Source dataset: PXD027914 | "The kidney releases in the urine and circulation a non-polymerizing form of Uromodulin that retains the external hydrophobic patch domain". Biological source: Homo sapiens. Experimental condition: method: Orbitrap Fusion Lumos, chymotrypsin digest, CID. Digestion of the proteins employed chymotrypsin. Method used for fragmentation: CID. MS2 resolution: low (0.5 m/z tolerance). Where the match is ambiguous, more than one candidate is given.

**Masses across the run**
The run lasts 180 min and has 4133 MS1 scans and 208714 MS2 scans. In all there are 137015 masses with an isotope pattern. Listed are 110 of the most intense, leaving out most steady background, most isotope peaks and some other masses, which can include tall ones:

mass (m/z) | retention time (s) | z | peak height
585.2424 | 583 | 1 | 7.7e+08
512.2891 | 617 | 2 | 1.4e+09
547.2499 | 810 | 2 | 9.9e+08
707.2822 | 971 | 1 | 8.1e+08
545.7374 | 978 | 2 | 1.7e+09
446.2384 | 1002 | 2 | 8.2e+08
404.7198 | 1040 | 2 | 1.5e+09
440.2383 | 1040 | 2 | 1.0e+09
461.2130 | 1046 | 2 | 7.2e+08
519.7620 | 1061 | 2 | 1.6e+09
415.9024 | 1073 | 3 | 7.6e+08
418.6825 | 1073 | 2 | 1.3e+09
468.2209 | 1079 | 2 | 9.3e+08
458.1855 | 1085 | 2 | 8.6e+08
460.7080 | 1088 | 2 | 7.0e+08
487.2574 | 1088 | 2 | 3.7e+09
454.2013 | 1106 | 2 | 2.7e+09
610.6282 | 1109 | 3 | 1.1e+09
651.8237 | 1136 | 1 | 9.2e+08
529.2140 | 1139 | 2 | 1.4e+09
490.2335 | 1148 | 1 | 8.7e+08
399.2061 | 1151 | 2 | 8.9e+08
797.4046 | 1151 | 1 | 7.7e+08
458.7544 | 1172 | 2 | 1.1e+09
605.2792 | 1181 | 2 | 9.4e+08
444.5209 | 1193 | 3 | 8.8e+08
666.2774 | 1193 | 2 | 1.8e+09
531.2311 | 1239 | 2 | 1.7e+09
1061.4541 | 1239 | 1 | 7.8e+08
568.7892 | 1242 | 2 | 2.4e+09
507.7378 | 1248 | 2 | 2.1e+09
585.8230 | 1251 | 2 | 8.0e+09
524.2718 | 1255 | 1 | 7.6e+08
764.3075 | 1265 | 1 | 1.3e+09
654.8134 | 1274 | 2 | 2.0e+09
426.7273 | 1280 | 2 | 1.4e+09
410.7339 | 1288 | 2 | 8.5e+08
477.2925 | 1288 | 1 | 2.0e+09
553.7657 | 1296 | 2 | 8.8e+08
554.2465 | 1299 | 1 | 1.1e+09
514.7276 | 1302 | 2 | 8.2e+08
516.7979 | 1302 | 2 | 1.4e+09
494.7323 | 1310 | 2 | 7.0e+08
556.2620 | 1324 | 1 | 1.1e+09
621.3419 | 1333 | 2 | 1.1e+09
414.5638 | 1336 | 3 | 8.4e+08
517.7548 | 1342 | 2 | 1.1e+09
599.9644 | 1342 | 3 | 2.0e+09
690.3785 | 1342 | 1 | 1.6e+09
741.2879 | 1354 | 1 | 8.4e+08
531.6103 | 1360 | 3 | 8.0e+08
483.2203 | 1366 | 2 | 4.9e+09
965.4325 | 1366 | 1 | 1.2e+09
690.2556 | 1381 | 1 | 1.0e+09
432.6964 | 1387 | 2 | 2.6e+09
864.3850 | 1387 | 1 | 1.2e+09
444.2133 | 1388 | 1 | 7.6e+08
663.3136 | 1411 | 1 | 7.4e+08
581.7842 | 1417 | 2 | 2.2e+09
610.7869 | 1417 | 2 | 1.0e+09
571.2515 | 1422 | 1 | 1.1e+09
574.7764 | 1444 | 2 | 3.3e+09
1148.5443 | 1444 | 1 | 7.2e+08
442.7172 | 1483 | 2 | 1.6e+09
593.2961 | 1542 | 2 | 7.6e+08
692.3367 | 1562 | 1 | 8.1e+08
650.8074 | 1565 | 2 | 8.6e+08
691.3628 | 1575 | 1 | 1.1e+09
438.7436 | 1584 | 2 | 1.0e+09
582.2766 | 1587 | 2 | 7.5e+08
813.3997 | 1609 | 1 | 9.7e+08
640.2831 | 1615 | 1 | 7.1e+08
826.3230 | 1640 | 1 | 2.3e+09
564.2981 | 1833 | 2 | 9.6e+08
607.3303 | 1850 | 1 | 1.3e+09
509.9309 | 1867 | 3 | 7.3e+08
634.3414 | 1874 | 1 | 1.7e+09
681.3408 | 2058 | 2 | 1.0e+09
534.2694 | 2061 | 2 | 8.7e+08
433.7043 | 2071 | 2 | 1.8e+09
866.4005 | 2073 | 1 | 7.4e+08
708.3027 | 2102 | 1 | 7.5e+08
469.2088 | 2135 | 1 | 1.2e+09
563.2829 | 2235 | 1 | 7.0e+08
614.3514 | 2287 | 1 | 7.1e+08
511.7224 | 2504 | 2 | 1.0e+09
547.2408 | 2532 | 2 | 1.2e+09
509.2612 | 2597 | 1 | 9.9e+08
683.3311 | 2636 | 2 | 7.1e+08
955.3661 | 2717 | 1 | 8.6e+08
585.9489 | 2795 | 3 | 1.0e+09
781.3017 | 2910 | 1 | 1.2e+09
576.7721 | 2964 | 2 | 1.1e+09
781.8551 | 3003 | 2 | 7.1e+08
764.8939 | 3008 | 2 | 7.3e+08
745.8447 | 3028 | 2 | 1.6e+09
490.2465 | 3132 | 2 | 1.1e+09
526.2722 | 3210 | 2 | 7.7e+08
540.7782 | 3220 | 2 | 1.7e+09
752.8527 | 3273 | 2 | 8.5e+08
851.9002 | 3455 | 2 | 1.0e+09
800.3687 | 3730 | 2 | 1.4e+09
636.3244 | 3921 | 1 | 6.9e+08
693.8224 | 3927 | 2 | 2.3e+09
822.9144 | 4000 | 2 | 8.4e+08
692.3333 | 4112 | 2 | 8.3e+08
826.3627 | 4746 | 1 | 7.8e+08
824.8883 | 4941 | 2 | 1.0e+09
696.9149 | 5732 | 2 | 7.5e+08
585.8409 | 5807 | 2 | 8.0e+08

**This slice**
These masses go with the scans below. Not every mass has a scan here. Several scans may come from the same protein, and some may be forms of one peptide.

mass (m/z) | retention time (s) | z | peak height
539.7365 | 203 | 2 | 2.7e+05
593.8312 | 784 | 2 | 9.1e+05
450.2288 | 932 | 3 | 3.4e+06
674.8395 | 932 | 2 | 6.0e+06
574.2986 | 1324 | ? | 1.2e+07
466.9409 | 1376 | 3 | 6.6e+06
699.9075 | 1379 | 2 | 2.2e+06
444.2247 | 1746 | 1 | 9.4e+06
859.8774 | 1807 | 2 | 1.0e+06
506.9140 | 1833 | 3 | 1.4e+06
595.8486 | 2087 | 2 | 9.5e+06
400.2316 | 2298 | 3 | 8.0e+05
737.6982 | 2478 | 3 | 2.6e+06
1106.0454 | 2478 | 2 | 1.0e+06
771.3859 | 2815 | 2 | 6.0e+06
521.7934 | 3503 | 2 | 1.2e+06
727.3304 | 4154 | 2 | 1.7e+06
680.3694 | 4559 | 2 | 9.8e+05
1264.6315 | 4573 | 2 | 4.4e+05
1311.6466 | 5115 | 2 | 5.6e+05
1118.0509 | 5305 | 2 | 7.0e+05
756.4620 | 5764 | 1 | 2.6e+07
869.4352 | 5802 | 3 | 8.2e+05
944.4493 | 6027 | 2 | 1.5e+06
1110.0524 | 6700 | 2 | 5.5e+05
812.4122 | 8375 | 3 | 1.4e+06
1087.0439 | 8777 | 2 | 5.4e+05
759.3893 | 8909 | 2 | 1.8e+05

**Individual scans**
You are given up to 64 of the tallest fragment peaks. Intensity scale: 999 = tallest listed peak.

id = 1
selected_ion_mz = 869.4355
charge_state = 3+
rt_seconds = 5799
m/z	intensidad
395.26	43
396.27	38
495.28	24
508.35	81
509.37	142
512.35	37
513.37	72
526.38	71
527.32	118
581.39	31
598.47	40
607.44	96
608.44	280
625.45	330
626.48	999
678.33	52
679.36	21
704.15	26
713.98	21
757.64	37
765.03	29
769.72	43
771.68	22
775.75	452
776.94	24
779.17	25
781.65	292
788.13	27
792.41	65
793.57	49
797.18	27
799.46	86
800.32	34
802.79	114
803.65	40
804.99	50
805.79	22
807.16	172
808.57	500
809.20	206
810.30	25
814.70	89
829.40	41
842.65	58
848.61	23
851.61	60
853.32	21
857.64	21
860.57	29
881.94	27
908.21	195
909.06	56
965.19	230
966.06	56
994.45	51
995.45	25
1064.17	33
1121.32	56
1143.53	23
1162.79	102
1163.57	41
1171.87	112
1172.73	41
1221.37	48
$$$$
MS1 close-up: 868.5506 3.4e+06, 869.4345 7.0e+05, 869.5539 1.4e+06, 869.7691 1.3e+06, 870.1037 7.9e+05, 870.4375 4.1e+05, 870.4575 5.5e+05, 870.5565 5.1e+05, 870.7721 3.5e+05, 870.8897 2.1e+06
Peak identities: y5 (581.39) | y6 (678.33) | y6 13C (679.36) | b22+++ (781.65) | y7 (792.41) | b15++ (807.16) | b23-H2O+++ (808.57) | b23+++ (814.70) | b7 (829.40) | b16++ (842.65) | b17++ (908.21) | b18++ (965.19) | y9 (994.45) | y9 13C (995.45) | b20++ (1064.17) | b11 (1143.53) | b22-H2O++ (1162.79) | b22++ (1171.87)
ID: TDTERLIGDAAKNQVAMNPTNTVF [firm, 99%]

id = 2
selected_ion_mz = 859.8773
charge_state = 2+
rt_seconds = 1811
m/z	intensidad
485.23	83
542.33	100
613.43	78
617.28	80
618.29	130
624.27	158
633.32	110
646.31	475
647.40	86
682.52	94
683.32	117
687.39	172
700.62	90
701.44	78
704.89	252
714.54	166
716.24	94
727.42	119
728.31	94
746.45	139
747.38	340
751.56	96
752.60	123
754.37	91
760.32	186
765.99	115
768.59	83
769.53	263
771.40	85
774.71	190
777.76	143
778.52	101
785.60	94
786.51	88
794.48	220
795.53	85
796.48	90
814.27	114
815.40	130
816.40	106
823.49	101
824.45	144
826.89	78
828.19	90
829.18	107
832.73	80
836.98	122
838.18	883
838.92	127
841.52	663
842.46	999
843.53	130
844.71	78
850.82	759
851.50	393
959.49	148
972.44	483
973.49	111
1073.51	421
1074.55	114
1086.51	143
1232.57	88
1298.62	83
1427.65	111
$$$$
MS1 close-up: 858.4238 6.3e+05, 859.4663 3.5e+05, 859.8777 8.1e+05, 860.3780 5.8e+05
Peak identities: b6 (633.32) | y5 (646.31) | y5 13C (647.40) | b13++ (714.54) | b7 (747.38) | y6 (760.32) | y13++ (765.99) | parent-H2O++ (850.82) | b9 (959.49) | y8 (972.44) | y8 13C (973.49) | b10 (1073.51) | b10 13C (1074.55) | y9 (1086.51) | b12 (1298.62) | b13 (1427.65)
ID: STGKVC(cam)NPDNPQEC(cam)L [firm, 99%]

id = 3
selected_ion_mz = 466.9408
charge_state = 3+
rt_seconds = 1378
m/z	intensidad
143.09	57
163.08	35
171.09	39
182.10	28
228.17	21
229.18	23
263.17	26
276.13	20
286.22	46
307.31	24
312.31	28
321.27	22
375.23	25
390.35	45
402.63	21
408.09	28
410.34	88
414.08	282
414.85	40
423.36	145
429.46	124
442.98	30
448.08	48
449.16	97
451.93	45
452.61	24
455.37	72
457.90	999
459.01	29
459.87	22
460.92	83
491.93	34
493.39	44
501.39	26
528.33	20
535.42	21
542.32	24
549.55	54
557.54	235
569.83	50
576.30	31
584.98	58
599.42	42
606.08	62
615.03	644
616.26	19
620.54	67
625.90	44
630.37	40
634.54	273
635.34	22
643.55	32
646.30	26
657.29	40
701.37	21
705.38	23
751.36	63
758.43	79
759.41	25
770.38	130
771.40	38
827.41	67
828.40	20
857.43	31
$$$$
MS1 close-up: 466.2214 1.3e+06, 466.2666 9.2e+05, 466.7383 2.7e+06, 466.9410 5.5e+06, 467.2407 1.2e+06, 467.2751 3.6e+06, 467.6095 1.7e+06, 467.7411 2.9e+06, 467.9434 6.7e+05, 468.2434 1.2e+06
Peak identities: a2 (143.09) | b2 (171.09) | b3 (286.22) | y11+++ (410.34) | b4 (414.08) | b12+++ (423.36) | y8++ (429.46) | parent-H2O+++ (460.92) | y9++ (493.39) | y4 (501.39) | b5 (542.32) | y10++ (557.54) | y11++ (615.03) | y5 (630.37) | b12++ (634.54) | y6 (701.37) | y7 (758.43) | y7 13C (759.41) | y8 (857.43)
ID: GLDKKVGAERNVL [firm, 99%]

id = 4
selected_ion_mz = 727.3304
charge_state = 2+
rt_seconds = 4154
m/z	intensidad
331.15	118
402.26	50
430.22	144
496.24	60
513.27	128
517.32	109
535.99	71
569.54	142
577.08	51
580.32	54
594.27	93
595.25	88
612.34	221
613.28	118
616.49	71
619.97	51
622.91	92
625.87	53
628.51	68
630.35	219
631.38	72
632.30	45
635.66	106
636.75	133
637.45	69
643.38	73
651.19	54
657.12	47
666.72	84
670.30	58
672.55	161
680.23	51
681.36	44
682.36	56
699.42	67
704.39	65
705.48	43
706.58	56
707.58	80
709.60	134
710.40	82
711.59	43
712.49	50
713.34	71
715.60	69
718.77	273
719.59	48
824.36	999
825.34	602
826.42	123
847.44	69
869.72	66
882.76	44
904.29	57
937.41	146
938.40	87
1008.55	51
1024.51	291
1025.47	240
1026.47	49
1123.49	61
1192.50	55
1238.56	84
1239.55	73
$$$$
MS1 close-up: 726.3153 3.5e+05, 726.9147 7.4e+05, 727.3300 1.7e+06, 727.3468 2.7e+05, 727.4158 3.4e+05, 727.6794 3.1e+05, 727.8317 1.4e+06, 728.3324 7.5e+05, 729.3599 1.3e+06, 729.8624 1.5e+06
Peak identities: b3 (331.15) | a4 (402.26) | b4 or y4 (430.22) | b5 (517.32) | b6-H2O (612.34) | y11++ (619.97) | b6 (630.35) | b6 13C (631.38) | a7 (699.42) | y7 (824.36) | y7 13C (825.34) | b8-NH3 (847.44) | y8 (937.41) | y8 13C (938.40) | y9 or b9 (1024.51) | y10 (1123.49) | b11 (1192.50) | y11 (1238.56) | y11 13C (1239.55)
ID: SQDVSIPHC(cam)PAGW [firm, 99%]

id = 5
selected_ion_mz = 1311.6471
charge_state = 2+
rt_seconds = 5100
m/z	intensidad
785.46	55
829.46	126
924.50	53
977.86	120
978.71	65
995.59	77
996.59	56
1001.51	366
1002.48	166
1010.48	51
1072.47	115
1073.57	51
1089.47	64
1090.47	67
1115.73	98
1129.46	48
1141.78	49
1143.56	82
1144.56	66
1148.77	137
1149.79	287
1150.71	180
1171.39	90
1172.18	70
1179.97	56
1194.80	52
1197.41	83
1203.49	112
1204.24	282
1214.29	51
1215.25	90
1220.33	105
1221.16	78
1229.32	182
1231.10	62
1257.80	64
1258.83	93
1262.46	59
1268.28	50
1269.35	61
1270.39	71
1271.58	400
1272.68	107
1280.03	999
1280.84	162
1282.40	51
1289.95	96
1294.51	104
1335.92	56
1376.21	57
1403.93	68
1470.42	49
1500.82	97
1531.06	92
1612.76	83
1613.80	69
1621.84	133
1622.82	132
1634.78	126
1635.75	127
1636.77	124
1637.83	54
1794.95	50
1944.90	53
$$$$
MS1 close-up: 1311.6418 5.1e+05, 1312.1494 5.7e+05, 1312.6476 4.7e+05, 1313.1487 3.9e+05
Compared with scan 1, the neutral mass is about 15.99 Da heavier. The peaks in common include that scan's b7 and b11. Moved by the same mass: scan 1's y9 to 1010.48.
Peak identities: b7 (829.46) | b9 (1001.51) | b9 13C (1002.48) | y9 (1010.48) | b10 (1072.47) | b10 13C (1073.57) | b11 (1143.56) | b11 13C (1144.56) | y22++ (1203.49) | b23++ (1229.32) | b12 (1271.58) | b12 13C (1272.68) | b15 (1612.76) | b15 13C (1613.80) | y15 (1621.84) | y15 13C (1622.82) | b18 (1944.90)
ID: TDTERLIGDAAKNQVAM(ox)NPTNTVF [good, 90%]

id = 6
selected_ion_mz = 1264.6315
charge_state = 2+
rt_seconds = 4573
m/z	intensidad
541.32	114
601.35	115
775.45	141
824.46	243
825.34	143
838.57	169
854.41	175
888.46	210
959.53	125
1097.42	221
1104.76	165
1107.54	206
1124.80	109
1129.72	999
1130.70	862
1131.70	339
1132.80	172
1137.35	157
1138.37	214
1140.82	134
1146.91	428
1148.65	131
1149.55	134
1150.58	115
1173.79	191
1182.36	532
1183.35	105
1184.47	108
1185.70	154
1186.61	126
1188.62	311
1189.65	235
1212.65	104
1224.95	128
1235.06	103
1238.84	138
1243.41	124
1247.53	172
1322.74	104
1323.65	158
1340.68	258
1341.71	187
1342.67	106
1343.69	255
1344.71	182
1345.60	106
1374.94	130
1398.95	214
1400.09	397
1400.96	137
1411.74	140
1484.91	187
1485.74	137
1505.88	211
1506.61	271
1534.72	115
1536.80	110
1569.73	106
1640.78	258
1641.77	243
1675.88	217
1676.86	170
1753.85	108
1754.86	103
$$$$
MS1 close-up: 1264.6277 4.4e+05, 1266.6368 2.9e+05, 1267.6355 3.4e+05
Peak identities: b7 (775.45) | b8 (888.46) | b9 (959.53) | y21++ (1140.82) | b21++ (1146.91) | b22++ (1182.36) | b11 (1188.62) | b11 13C (1189.65) | y11 (1212.65) | y12-H2O (1322.74) | y12-NH3 (1323.65) | y12 (1340.68) | y12 13C (1341.71) | y14 (1569.73) | y15 (1640.78) | y15 13C (1641.77) | y16 (1753.85) | y16 13C (1754.86)
ID: (pyro)-QHGKVEIIANDQGNRTTPSYVAF [good, 90%]

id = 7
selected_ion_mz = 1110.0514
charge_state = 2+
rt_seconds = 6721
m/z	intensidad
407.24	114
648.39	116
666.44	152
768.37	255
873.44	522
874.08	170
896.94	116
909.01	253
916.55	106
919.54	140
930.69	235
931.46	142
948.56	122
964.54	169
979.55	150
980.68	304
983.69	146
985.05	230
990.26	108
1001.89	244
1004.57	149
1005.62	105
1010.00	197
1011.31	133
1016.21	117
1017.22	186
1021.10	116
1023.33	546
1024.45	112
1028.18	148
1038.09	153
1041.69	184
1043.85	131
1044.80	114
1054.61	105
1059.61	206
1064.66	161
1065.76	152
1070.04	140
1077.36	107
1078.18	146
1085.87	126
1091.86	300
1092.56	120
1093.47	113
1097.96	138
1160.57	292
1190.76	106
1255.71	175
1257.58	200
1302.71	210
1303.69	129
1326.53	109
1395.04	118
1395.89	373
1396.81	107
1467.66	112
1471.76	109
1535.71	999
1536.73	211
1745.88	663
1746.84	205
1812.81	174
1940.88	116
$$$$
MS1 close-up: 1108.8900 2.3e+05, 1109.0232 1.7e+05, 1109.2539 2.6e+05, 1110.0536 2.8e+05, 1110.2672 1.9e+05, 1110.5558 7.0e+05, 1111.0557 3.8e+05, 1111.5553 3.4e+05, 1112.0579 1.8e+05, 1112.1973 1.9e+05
Peak identities: y3 (407.24) | b7-H2O (666.44) | y13++ (768.37) | y15++ (873.44) | y16++ (909.01) | y8 (964.54) | y18++ (1010.00) | b10 (1059.61) | y10 (1160.57) | b12 (1255.71) | y13 (1535.71) | y13 13C (1536.73) | y15 (1745.88) | y15 13C (1746.84) | b17 (1812.81) | b18 (1940.88)
ID: LSTTAPLPM(ox)MPVAEDEIKPY [tentative, 45%] or LSTTAPLPMM(ox)PVAEDEIKPY [tentative, 45%]
Localization is not certain.

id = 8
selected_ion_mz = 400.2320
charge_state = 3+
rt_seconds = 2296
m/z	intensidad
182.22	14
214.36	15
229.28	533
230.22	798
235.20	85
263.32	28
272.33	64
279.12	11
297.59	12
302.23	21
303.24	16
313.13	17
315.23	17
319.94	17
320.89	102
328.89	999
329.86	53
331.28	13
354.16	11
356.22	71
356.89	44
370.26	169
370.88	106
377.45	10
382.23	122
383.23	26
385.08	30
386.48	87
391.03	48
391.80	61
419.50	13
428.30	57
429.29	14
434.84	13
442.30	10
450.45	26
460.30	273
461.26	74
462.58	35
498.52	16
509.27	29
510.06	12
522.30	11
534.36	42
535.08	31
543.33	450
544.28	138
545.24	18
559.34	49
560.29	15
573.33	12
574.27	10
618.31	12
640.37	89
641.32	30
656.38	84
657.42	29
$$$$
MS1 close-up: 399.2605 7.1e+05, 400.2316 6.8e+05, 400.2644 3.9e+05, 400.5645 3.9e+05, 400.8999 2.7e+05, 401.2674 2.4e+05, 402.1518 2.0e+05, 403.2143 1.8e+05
Peak identities: b5++ (272.33) | b6++ (320.89) | y6++ (328.89) | b7++ (370.26) | y7++ (386.48) | b4 (428.30) | b4 13C (429.29) | y4 (460.30) | y4 13C (461.26) | b10++ (534.36) | b5 (543.33) | b5 13C (544.28) | y5 (559.34) | y5 13C (560.29) | b6 (640.37) | b6 13C (641.32) | y6 (656.38) | y6 13C (657.42)
ID: RGTLDPVEKAL [firm, 99%]

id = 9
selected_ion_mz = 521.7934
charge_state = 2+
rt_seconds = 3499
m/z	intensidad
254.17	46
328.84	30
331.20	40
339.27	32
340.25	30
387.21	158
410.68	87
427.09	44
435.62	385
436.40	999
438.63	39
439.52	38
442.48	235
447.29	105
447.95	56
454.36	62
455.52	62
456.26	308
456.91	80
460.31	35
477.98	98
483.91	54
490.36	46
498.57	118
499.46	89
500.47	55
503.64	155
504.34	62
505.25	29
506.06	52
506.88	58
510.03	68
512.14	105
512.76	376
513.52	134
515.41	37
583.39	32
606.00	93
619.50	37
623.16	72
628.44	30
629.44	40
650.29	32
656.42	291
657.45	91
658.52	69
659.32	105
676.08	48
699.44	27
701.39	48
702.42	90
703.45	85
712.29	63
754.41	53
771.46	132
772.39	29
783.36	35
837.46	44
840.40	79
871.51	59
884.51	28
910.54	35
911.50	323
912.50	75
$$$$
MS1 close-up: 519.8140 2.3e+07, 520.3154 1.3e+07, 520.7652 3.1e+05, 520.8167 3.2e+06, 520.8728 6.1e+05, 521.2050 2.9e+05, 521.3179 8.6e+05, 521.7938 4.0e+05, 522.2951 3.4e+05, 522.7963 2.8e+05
Against scan 8, this peptide measures about 156.10 Da lighter. The peaks in common include that scan's y4 and y6. Moved by the same mass: that scan's b5 to 387.21 (b4 here).
Peak identities: b3-H2O (254.17) | y3 (331.20) | b4 (387.21) | b9++ or a5 (456.26) | y4 (460.31) | parent-H2O++ (512.76) | b6 (583.39) | y6 (656.42) | y6 13C (657.45) | b7 (712.29) | y7-NH3 (754.41) | y7 (771.46) | y7 13C (772.39) | b8 (840.40) | y8 (884.51) | b9 (911.50) | b9 13C (912.50)
ID: GTLDPVEKAL [firm, 99%]

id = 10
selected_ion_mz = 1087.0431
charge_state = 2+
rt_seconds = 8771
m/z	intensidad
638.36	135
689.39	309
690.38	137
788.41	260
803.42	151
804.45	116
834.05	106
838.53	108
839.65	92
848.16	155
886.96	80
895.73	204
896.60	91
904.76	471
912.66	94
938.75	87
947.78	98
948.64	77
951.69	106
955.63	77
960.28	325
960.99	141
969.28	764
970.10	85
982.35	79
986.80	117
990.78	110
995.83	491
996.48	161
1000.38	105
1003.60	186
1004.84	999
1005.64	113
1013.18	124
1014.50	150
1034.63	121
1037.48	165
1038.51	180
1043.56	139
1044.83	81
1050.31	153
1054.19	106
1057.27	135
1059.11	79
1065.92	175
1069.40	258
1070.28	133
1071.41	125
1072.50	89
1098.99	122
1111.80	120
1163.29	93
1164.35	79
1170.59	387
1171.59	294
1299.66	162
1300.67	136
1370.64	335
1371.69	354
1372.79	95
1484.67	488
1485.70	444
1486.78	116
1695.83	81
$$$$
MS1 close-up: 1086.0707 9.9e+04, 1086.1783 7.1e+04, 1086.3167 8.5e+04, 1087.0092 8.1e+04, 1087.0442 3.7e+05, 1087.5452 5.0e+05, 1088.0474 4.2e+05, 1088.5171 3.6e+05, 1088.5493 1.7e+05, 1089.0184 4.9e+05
Peak identities: y6 (689.39) | y6 13C (690.38) | y7 (803.42) | b17++ (904.76) | b18++ (969.28) | y9 (1003.60) | b19++ (1004.84) | b11 (1170.59) | b11 13C (1171.59) | b12 (1299.66) | b12 13C (1300.67) | b13 (1370.64) | y12 (1371.69) | y12 13C (1372.79) | b14 (1484.67) | b14 13C (1485.70) | y13 (1486.78)
ID: GTGQDIDDRIVEANPLLEAF [firm, 99%]

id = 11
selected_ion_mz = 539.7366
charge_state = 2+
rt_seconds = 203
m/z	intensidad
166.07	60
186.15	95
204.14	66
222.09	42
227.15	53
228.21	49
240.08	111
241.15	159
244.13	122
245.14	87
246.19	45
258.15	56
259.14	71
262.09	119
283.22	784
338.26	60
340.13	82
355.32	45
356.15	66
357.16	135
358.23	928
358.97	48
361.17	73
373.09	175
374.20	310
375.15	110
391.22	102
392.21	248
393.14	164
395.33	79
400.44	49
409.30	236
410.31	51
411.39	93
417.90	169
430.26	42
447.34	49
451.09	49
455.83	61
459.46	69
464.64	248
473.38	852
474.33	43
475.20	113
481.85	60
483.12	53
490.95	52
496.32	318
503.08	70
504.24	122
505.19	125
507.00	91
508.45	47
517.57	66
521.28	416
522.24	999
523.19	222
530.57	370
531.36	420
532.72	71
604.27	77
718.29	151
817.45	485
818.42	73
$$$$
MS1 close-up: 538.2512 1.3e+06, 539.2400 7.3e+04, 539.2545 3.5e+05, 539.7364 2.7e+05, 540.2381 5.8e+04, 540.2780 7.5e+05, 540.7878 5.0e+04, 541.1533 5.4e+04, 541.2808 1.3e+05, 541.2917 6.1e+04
Peak identities: y2-H2O (244.13) | y2 (262.09) | y3 (361.17) | b8++ (409.30) | b9++ (473.38) | y4 or b5 (475.20) | y9++ (496.32) | parent-H2O++ (530.57) | b7 (718.29) | b8 (817.45) | b8 13C (818.42)
ID: SGDKSENVQD [firm, 99%]

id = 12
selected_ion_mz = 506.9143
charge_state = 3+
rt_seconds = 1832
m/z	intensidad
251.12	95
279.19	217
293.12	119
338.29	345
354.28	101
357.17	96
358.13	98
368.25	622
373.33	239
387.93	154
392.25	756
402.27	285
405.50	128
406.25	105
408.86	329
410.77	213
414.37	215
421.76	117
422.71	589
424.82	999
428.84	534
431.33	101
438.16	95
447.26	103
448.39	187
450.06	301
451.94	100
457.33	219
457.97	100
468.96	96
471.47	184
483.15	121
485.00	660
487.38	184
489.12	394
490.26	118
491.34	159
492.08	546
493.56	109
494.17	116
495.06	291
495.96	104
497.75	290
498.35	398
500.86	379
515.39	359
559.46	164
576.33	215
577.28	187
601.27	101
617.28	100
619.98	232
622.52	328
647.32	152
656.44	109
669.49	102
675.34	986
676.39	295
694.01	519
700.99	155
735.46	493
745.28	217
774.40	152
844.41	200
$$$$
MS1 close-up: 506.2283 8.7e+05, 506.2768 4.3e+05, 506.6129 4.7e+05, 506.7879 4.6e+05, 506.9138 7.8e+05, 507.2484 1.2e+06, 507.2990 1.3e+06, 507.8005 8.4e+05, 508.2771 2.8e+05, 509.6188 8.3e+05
Peak identities: b5++ (293.12) | b6++ (373.33) | b7++ (422.71) | y3 (447.26) | y4 (576.33) | b10++ (601.27) | y5 (675.34) | y5 13C (676.39) | b6 (745.28) | y6 (774.40) | b7 (844.41)
ID: (ac)-LGTDRC(cam)VVEEWL [firm, 98%]

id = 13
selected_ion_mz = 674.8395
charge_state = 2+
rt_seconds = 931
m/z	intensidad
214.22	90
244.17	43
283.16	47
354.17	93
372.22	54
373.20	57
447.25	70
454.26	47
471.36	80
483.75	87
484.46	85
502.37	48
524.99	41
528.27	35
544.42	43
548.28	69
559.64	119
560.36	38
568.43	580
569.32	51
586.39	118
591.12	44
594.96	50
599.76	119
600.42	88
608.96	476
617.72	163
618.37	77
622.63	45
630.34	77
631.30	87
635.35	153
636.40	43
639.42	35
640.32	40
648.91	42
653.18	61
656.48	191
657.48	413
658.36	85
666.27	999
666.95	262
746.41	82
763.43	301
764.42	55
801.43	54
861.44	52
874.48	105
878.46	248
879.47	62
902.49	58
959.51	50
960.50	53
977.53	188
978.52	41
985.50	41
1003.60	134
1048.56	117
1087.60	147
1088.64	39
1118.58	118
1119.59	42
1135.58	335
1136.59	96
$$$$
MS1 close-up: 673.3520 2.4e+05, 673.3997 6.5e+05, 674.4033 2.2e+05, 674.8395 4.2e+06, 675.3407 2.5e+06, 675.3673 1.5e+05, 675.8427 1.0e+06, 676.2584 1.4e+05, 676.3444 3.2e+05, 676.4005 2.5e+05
Peak identities: b2 (214.22) | y2-H2O (244.17) | b3-H2O (283.16) | b4-H2O (354.17) | y4 (447.25) | b5-NH3 (454.26) | b5 (471.36) | y10++ (524.99) | y5 (548.28) | y11++ (568.43) | b6 (586.39) | b12++ or y12-H2O++ (608.96) | y12++ (617.72) | y6 (635.35) | y6 13C (636.40) | parent-H2O++ (666.27) | y7-NH3 (746.41) | y7 (763.43) | y7 13C (764.42) | b8 (801.43) | y8-NH3 (861.44) | a9 (874.48) | y8 (878.46) | y8 13C (879.47) | b9 (902.49) | y9-NH3 (960.50) | y9 (977.53) | y9 13C (978.52) | y10 (1048.56) | b11 (1087.60) | b11 13C (1088.64) | y11-NH3 (1118.58) | y11-NH3 13C (1119.59) | y11 (1135.58) | y11 13C (1136.59)
ID: NVSAVDKSTGKEN [firm, 99%]

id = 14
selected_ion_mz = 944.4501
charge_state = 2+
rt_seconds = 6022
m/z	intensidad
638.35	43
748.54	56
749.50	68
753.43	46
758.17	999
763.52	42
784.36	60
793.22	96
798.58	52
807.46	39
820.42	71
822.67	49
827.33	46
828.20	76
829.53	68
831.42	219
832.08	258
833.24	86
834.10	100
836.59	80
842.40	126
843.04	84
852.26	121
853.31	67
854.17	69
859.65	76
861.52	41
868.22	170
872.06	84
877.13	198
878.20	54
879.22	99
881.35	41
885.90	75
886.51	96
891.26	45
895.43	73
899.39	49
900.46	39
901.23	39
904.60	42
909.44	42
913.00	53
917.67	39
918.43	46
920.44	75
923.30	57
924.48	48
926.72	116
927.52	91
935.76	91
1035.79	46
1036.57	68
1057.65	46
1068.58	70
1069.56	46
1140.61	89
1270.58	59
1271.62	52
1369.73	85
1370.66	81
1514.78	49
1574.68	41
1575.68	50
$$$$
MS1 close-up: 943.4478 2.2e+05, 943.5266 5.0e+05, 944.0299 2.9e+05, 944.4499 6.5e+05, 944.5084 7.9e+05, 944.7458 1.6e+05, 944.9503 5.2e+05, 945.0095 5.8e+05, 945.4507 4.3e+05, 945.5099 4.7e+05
Peak identities: b6 (638.35) | y6 (749.50) | b7 (753.43) | y7 (820.42) | b16++ (842.40) | y15++ or b8 (852.26) | y8-NH3 (918.43) | parent-H2O++ (935.76) | y9 (1036.57) | b10 (1068.58) | b10 13C (1069.56) | b12 (1270.58) | b12 13C (1271.62) | b13 (1369.73) | b13 13C (1370.66) | y14 (1574.68)
ID: GQKPNIDVTDAMVDQAW [firm, 99%]

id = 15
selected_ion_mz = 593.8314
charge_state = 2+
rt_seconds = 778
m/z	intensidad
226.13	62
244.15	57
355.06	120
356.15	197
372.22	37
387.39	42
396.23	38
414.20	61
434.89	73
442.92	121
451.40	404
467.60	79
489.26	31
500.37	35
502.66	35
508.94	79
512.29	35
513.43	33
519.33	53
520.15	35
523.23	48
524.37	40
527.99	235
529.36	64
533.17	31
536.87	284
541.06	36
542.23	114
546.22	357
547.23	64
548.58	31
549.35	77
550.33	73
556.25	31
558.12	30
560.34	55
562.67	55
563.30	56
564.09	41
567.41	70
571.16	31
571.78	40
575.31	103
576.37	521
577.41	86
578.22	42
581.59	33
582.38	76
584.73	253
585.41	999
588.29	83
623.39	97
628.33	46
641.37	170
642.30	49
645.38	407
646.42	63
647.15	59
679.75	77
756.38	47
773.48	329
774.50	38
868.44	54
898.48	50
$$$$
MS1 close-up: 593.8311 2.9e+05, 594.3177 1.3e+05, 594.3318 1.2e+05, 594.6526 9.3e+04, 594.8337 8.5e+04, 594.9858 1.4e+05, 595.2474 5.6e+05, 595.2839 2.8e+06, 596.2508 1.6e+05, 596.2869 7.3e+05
Relative to scan 3, this peptide measures about 212.15 Da lighter. Recurring here: scan 3's b4 and b5. Shifted by that mass, divided by the ion's charge: that scan's b12++ to 527.99 (b10++ here), y6 to 489.26 (y4 here), y7 to 546.22 (y5 here), y8 to 645.38 (y6 here), y10++ to 451.40 (y8++ here).
Peak identities: b4-H2O (396.23) | b4 (414.20) | y8++ (451.40) | y4 (489.26) | b10++ (527.99) | b5 (542.23) | y5 (546.22) | y5 13C (547.23) | parent-H2O++ (584.73) | b6-H2O (623.39) | y6-NH3 (628.33) | b6 (641.37) | b6 13C (642.30) | y6 (645.38) | y6 13C (646.42) | y7-NH3 (756.38) | y7 (773.48) | y7 13C (774.50) | b9 (898.48)
ID: GLDKKVGAERN [firm, 99%]

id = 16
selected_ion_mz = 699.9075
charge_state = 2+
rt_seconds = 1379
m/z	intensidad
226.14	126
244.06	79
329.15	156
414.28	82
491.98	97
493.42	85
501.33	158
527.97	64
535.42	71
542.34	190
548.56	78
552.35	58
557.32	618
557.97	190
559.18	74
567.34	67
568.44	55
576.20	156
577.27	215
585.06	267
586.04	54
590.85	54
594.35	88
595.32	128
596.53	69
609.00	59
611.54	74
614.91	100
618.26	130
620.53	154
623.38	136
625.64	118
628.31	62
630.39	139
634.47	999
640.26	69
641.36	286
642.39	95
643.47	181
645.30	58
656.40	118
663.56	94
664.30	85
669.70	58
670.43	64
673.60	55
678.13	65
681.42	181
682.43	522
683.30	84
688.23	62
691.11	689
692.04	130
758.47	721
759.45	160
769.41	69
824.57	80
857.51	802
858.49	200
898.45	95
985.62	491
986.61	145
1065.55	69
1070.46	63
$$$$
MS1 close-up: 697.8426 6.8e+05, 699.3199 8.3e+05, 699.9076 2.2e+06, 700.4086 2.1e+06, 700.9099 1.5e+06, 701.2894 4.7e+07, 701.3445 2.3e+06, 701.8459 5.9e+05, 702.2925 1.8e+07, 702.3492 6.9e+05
The same neutral mass as scan 3, in a different charge state and at about the same time. Recurring here: that scan's b12++, y4, y5, y7, y8, y9++, y10++ and y11++.
Peak identities: b4 (414.28) | y9++ (493.42) | y4 (501.33) | b5 (542.34) | y10++ (557.32) | b11++ (585.06) | y11++ (614.91) | b6-H2O (623.38) | y5 (630.39) | b12++ (634.47) | b6 (641.36) | b6 13C (642.39) | a7 (670.43) | b7-NH3 (681.42) | parent-H2O++ (691.11) | y7 (758.47) | y7 13C (759.45) | b8 (769.41) | y8 (857.51) | y8 13C (858.49) | b9 (898.45) | y9 (985.62) | y9 13C (986.61)
ID: GLDKKVGAERNVL [firm, 99%]

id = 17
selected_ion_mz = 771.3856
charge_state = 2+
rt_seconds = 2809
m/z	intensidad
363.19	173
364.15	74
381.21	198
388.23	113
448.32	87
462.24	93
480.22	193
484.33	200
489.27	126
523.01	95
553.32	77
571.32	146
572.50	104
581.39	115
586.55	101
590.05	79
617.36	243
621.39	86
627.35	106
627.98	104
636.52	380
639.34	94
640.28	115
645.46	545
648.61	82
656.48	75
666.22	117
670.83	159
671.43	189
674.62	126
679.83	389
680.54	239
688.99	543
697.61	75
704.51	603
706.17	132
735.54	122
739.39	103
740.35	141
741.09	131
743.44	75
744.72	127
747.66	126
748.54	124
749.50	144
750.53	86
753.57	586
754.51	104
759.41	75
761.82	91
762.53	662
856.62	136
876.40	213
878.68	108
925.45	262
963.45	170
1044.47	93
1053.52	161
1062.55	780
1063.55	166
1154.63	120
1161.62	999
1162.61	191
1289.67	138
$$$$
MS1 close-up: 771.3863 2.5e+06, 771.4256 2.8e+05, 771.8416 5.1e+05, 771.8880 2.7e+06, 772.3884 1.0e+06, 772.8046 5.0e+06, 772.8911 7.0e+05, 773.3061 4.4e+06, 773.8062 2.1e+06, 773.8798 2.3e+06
Peak identities: y3-H2O (363.19) | y3 (381.21) | b3 (388.23) | y4-H2O (462.24) | y4 (480.22) | b4 (489.27) | b5 (617.36) | b12++ (645.46) | b6-H2O (656.48) | y6 (666.22) | b13++ (688.99) | parent-H2O++ (762.53) | b8 (876.40) | y9 (925.45) | b9 (963.45) | b10-H2O (1044.47) | y10 (1053.52) | b10 (1062.55) | b10 13C (1063.55) | y11 (1154.63) | b11 (1161.62) | b11 13C (1162.61) | b12 (1289.67)
ID: C(cam)KVTQGTTSVVQSF [firm, 99%]

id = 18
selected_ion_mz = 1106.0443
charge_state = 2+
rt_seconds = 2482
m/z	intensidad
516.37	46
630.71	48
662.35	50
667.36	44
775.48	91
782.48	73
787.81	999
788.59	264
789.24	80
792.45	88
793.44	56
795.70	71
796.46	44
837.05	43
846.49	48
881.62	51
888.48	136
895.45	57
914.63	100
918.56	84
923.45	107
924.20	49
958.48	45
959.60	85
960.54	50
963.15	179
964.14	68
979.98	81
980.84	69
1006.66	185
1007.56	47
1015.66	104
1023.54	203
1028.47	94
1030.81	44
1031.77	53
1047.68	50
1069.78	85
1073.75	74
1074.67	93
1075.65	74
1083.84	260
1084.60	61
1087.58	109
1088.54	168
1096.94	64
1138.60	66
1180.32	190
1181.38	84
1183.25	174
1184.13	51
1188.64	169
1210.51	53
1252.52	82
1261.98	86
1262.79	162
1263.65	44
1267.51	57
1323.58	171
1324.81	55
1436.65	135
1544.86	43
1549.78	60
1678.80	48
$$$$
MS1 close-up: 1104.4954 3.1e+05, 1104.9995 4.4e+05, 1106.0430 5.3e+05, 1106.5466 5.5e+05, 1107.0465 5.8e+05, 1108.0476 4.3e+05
Against scan 6, the neutral mass is about 317.17 Da lighter. Recurring here: that scan's b7, b8, b9 and b11. Moved by the same mass: that scan's y11 to 895.45 (y8 here), y12 to 1023.54 (y9 here), y14 to 1252.52 (y11 here), y15 to 1323.58 (y12 here), y16 to 1436.65 (y13 here).
Peak identities: b5-NH3 (516.37) | b6 (662.35) | b7 (775.48) | b8 (888.48) | y8 (895.45) | b17++ (923.45) | b9 (959.60) | b9 13C (960.54) | b19++ (1015.66) | y9 (1023.54) | b10 (1073.75) | y10 (1138.60) | b11 (1188.64) | y11 (1252.52) | y12 (1323.58) | y13 (1436.65) | y14 (1549.78) | y15 (1678.80)
ID: (pyro)-QHGKVEIIANDQGNRTTPSY [firm, 99%]

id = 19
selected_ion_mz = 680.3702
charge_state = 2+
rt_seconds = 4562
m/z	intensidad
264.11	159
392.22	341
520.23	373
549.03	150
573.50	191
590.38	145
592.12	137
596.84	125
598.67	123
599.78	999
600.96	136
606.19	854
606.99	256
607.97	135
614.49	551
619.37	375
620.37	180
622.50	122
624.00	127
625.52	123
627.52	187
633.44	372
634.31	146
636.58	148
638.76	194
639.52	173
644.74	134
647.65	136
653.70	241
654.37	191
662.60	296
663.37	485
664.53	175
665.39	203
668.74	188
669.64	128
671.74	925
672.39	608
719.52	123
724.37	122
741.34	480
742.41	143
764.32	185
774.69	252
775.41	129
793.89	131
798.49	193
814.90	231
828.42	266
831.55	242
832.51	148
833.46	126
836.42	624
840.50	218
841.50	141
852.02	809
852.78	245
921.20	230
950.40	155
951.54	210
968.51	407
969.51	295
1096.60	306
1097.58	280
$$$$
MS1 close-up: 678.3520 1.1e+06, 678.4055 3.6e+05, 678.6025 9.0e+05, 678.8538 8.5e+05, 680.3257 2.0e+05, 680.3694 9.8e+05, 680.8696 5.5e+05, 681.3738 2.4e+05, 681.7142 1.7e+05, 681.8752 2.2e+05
Peak identities: y2 (264.11) | y3 (392.22) | y5 (520.23) | y11++ (573.50) | y6 (619.37) | y6 13C (620.37) | parent-H2O++ (671.74) | b7-NH3 (724.37) | b7 (741.34) | b7 13C (742.41) | b8 (840.50) | b8 13C (841.50) | b10-NH3 (951.54) | b10 (968.51) | b10 13C (969.51) | b11 (1096.60)
ID: TLALENVVGAKNM [firm, 99%]

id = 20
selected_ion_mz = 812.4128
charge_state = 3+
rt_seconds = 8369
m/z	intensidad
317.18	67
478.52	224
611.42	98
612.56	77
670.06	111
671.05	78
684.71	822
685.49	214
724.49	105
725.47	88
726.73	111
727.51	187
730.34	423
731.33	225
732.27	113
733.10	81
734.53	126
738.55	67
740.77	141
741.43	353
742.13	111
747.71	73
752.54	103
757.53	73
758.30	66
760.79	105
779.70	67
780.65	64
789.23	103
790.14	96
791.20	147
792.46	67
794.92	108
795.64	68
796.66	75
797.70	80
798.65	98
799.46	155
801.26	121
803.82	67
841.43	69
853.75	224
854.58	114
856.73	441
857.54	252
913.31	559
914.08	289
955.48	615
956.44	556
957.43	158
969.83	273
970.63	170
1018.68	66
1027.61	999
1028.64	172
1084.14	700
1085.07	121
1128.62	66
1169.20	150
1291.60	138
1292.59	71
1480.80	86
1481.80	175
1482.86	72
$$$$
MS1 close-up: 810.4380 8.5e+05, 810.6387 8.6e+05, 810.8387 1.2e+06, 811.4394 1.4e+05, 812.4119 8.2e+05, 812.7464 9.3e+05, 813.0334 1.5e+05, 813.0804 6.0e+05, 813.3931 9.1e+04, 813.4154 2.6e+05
Peak identities: y5++ (317.18) | y8++ (478.52) | b6 (611.42) | y11++ (670.06) | b12++ (684.71) | b7 (724.49) | y6 (730.34) | y6 13C (731.33) | y12++ (734.53) | b13++ (740.77) | b20+++ (757.53) | y20+++ (779.70) | y7-NH3 (841.43) | b15++ (853.75) | y14++ (856.73) | y15++ (913.31) | y8 (955.48) | y16++ (969.83) | b13 (1480.80)
ID: VGILDILDEENRLPQPSDQHF [firm, 99%]

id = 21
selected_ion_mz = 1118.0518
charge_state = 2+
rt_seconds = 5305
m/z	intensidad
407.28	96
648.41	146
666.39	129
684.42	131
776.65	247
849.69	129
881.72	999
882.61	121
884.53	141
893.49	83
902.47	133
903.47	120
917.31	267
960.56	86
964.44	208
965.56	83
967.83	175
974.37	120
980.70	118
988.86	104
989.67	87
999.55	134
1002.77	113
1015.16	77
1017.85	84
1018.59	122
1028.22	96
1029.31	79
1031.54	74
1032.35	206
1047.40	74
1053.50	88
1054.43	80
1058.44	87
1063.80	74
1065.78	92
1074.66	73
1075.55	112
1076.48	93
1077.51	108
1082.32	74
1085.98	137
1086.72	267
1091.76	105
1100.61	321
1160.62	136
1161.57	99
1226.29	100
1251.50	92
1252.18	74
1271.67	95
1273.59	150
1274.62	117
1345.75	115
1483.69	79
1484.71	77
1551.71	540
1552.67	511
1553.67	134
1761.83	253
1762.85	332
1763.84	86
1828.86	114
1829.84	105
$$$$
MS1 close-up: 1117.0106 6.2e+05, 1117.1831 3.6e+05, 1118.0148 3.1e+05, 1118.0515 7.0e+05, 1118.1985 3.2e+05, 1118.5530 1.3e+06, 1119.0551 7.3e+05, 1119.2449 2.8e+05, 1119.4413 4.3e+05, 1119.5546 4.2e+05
Peak identities: y3 (407.28) | b7-H2O (666.39) | b7 (684.42) | y13++ (776.65) | y15++ (881.72) | y7 (893.49) | y8 (964.44) | y8 13C (965.56) | a10 (1047.40) | b10 (1075.55) | b10 13C (1076.48) | y10 (1160.62) | y10 13C (1161.57) | b12 (1271.67) | y13 (1551.71) | y13 13C (1552.67) | y15 (1761.83) | y15 13C (1762.85) | b17 (1828.86) | b17 13C (1829.84)
ID: LSTTAPLPM(ox)M(ox)PVAEDEIKPY [firm, 99%]

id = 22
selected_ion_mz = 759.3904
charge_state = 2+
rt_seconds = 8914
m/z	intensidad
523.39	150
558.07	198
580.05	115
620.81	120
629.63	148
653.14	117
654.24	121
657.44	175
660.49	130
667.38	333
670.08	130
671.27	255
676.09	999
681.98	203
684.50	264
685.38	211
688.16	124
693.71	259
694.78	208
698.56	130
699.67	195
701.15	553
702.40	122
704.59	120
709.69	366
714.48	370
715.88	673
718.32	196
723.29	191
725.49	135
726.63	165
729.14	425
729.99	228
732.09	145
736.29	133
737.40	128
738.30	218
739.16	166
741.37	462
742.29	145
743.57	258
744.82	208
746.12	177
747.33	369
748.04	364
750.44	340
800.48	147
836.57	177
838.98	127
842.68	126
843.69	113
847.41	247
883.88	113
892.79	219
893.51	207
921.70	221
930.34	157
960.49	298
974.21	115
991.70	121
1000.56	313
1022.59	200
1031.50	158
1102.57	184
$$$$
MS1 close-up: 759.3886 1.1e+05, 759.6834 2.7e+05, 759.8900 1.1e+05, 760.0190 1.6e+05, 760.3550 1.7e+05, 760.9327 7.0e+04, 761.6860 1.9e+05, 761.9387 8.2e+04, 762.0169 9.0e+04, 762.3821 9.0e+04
Peak identities: b7 (671.27) | y6 (718.32) | parent-H2O++ (750.44) | b8 (800.48) | y7 (847.41) | y8 (960.49) | y9 (1031.50) | y10 (1102.57)
ID: NTTVAALEDELTQL [good, 90%]

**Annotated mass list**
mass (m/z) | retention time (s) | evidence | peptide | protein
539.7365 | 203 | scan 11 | SGDKSENVQD | HSPA8
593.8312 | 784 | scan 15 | GLDKKVGAERN | HSPA8
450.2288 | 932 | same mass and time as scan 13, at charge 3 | NVSAVDKSTGKEN | HSPA8
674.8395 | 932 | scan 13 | NVSAVDKSTGKEN | HSPA8
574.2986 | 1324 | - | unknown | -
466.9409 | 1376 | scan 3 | GLDKKVGAERNVL | HSPA8
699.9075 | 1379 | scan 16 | GLDKKVGAERNVL | HSPA8
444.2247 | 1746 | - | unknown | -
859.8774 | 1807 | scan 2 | STGKVC(cam)NPDNPQEC(cam)L | ACE2
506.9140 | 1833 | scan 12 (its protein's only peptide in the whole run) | (ac)-LGTDRC(cam)VVEEWL | HYCC2 (rests on one peptide)
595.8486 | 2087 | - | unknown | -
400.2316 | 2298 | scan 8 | RGTLDPVEKAL | HSPA8
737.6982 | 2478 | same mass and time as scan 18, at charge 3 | (pyro)-QHGKVEIIANDQGNRTTPSY | HSPA8 (or a close relative)
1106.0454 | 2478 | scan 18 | (pyro)-QHGKVEIIANDQGNRTTPSY | HSPA8 (or a close relative)
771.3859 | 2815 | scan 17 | C(cam)KVTQGTTSVVQSF | -
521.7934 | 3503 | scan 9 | GTLDPVEKAL | HSPA8
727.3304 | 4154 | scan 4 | SQDVSIPHC(cam)PAGW | COL4A2
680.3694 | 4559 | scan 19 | TLALENVVGAKNM | ACE2
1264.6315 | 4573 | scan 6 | (pyro)-QHGKVEIIANDQGNRTTPSYVAF | HSPA8 (or a close relative)
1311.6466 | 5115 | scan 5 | TDTERLIGDAAKNQVAM(ox)NPTNTVF | HSPA8
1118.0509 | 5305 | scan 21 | LSTTAPLPM(ox)M(ox)PVAEDEIKPY | COL4A2
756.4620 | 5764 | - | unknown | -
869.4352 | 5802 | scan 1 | TDTERLIGDAAKNQVAMNPTNTVF | HSPA8
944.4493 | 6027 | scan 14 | GQKPNIDVTDAMVDQAW | ACE2
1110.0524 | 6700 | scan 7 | LSTTAPLPM(ox)MPVAEDEIKPY (site uncertain) | COL4A2
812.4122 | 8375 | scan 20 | VGILDILDEENRLPQPSDQHF | MYO6
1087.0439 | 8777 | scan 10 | GTGQDIDDRIVEANPLLEAF | MYO6
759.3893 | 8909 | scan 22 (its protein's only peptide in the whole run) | NTTVAALEDELTQL | GPS1 (rests on one peptide)

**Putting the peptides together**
- Scans 1, 3, 5, 6, 8, 9, 11, 13, 15, 16 and 18: 9 peptides of Heat shock cognate 71 kDa protein (HSPA8, P11142). These scans cover residues 22-68, 184-196, 311-321, 381-390 and 487-499 of its 646 residues. 2 of the peptides could also come from a close relative.
- Scans 2, 14 and 19: 3 peptides of Angiotensin-converting enzyme 2 (ACE2, Q9BYF1). These scans cover residues 128-142, 286-302 and 567-579 of its 805 residues.
- Scans 4, 7 and 21: 2 peptides of Collagen alpha-2(IV) chain (COL4A2, P08572). These scans cover residues 1567-1586 and 1604-1616 of its 1712 residues.
- Scans 10 and 20: 2 peptides of Unconventional myosin-VI (MYO6, Q9UM54). These scans cover residues 173-192 and 523-543 of its 1294 residues.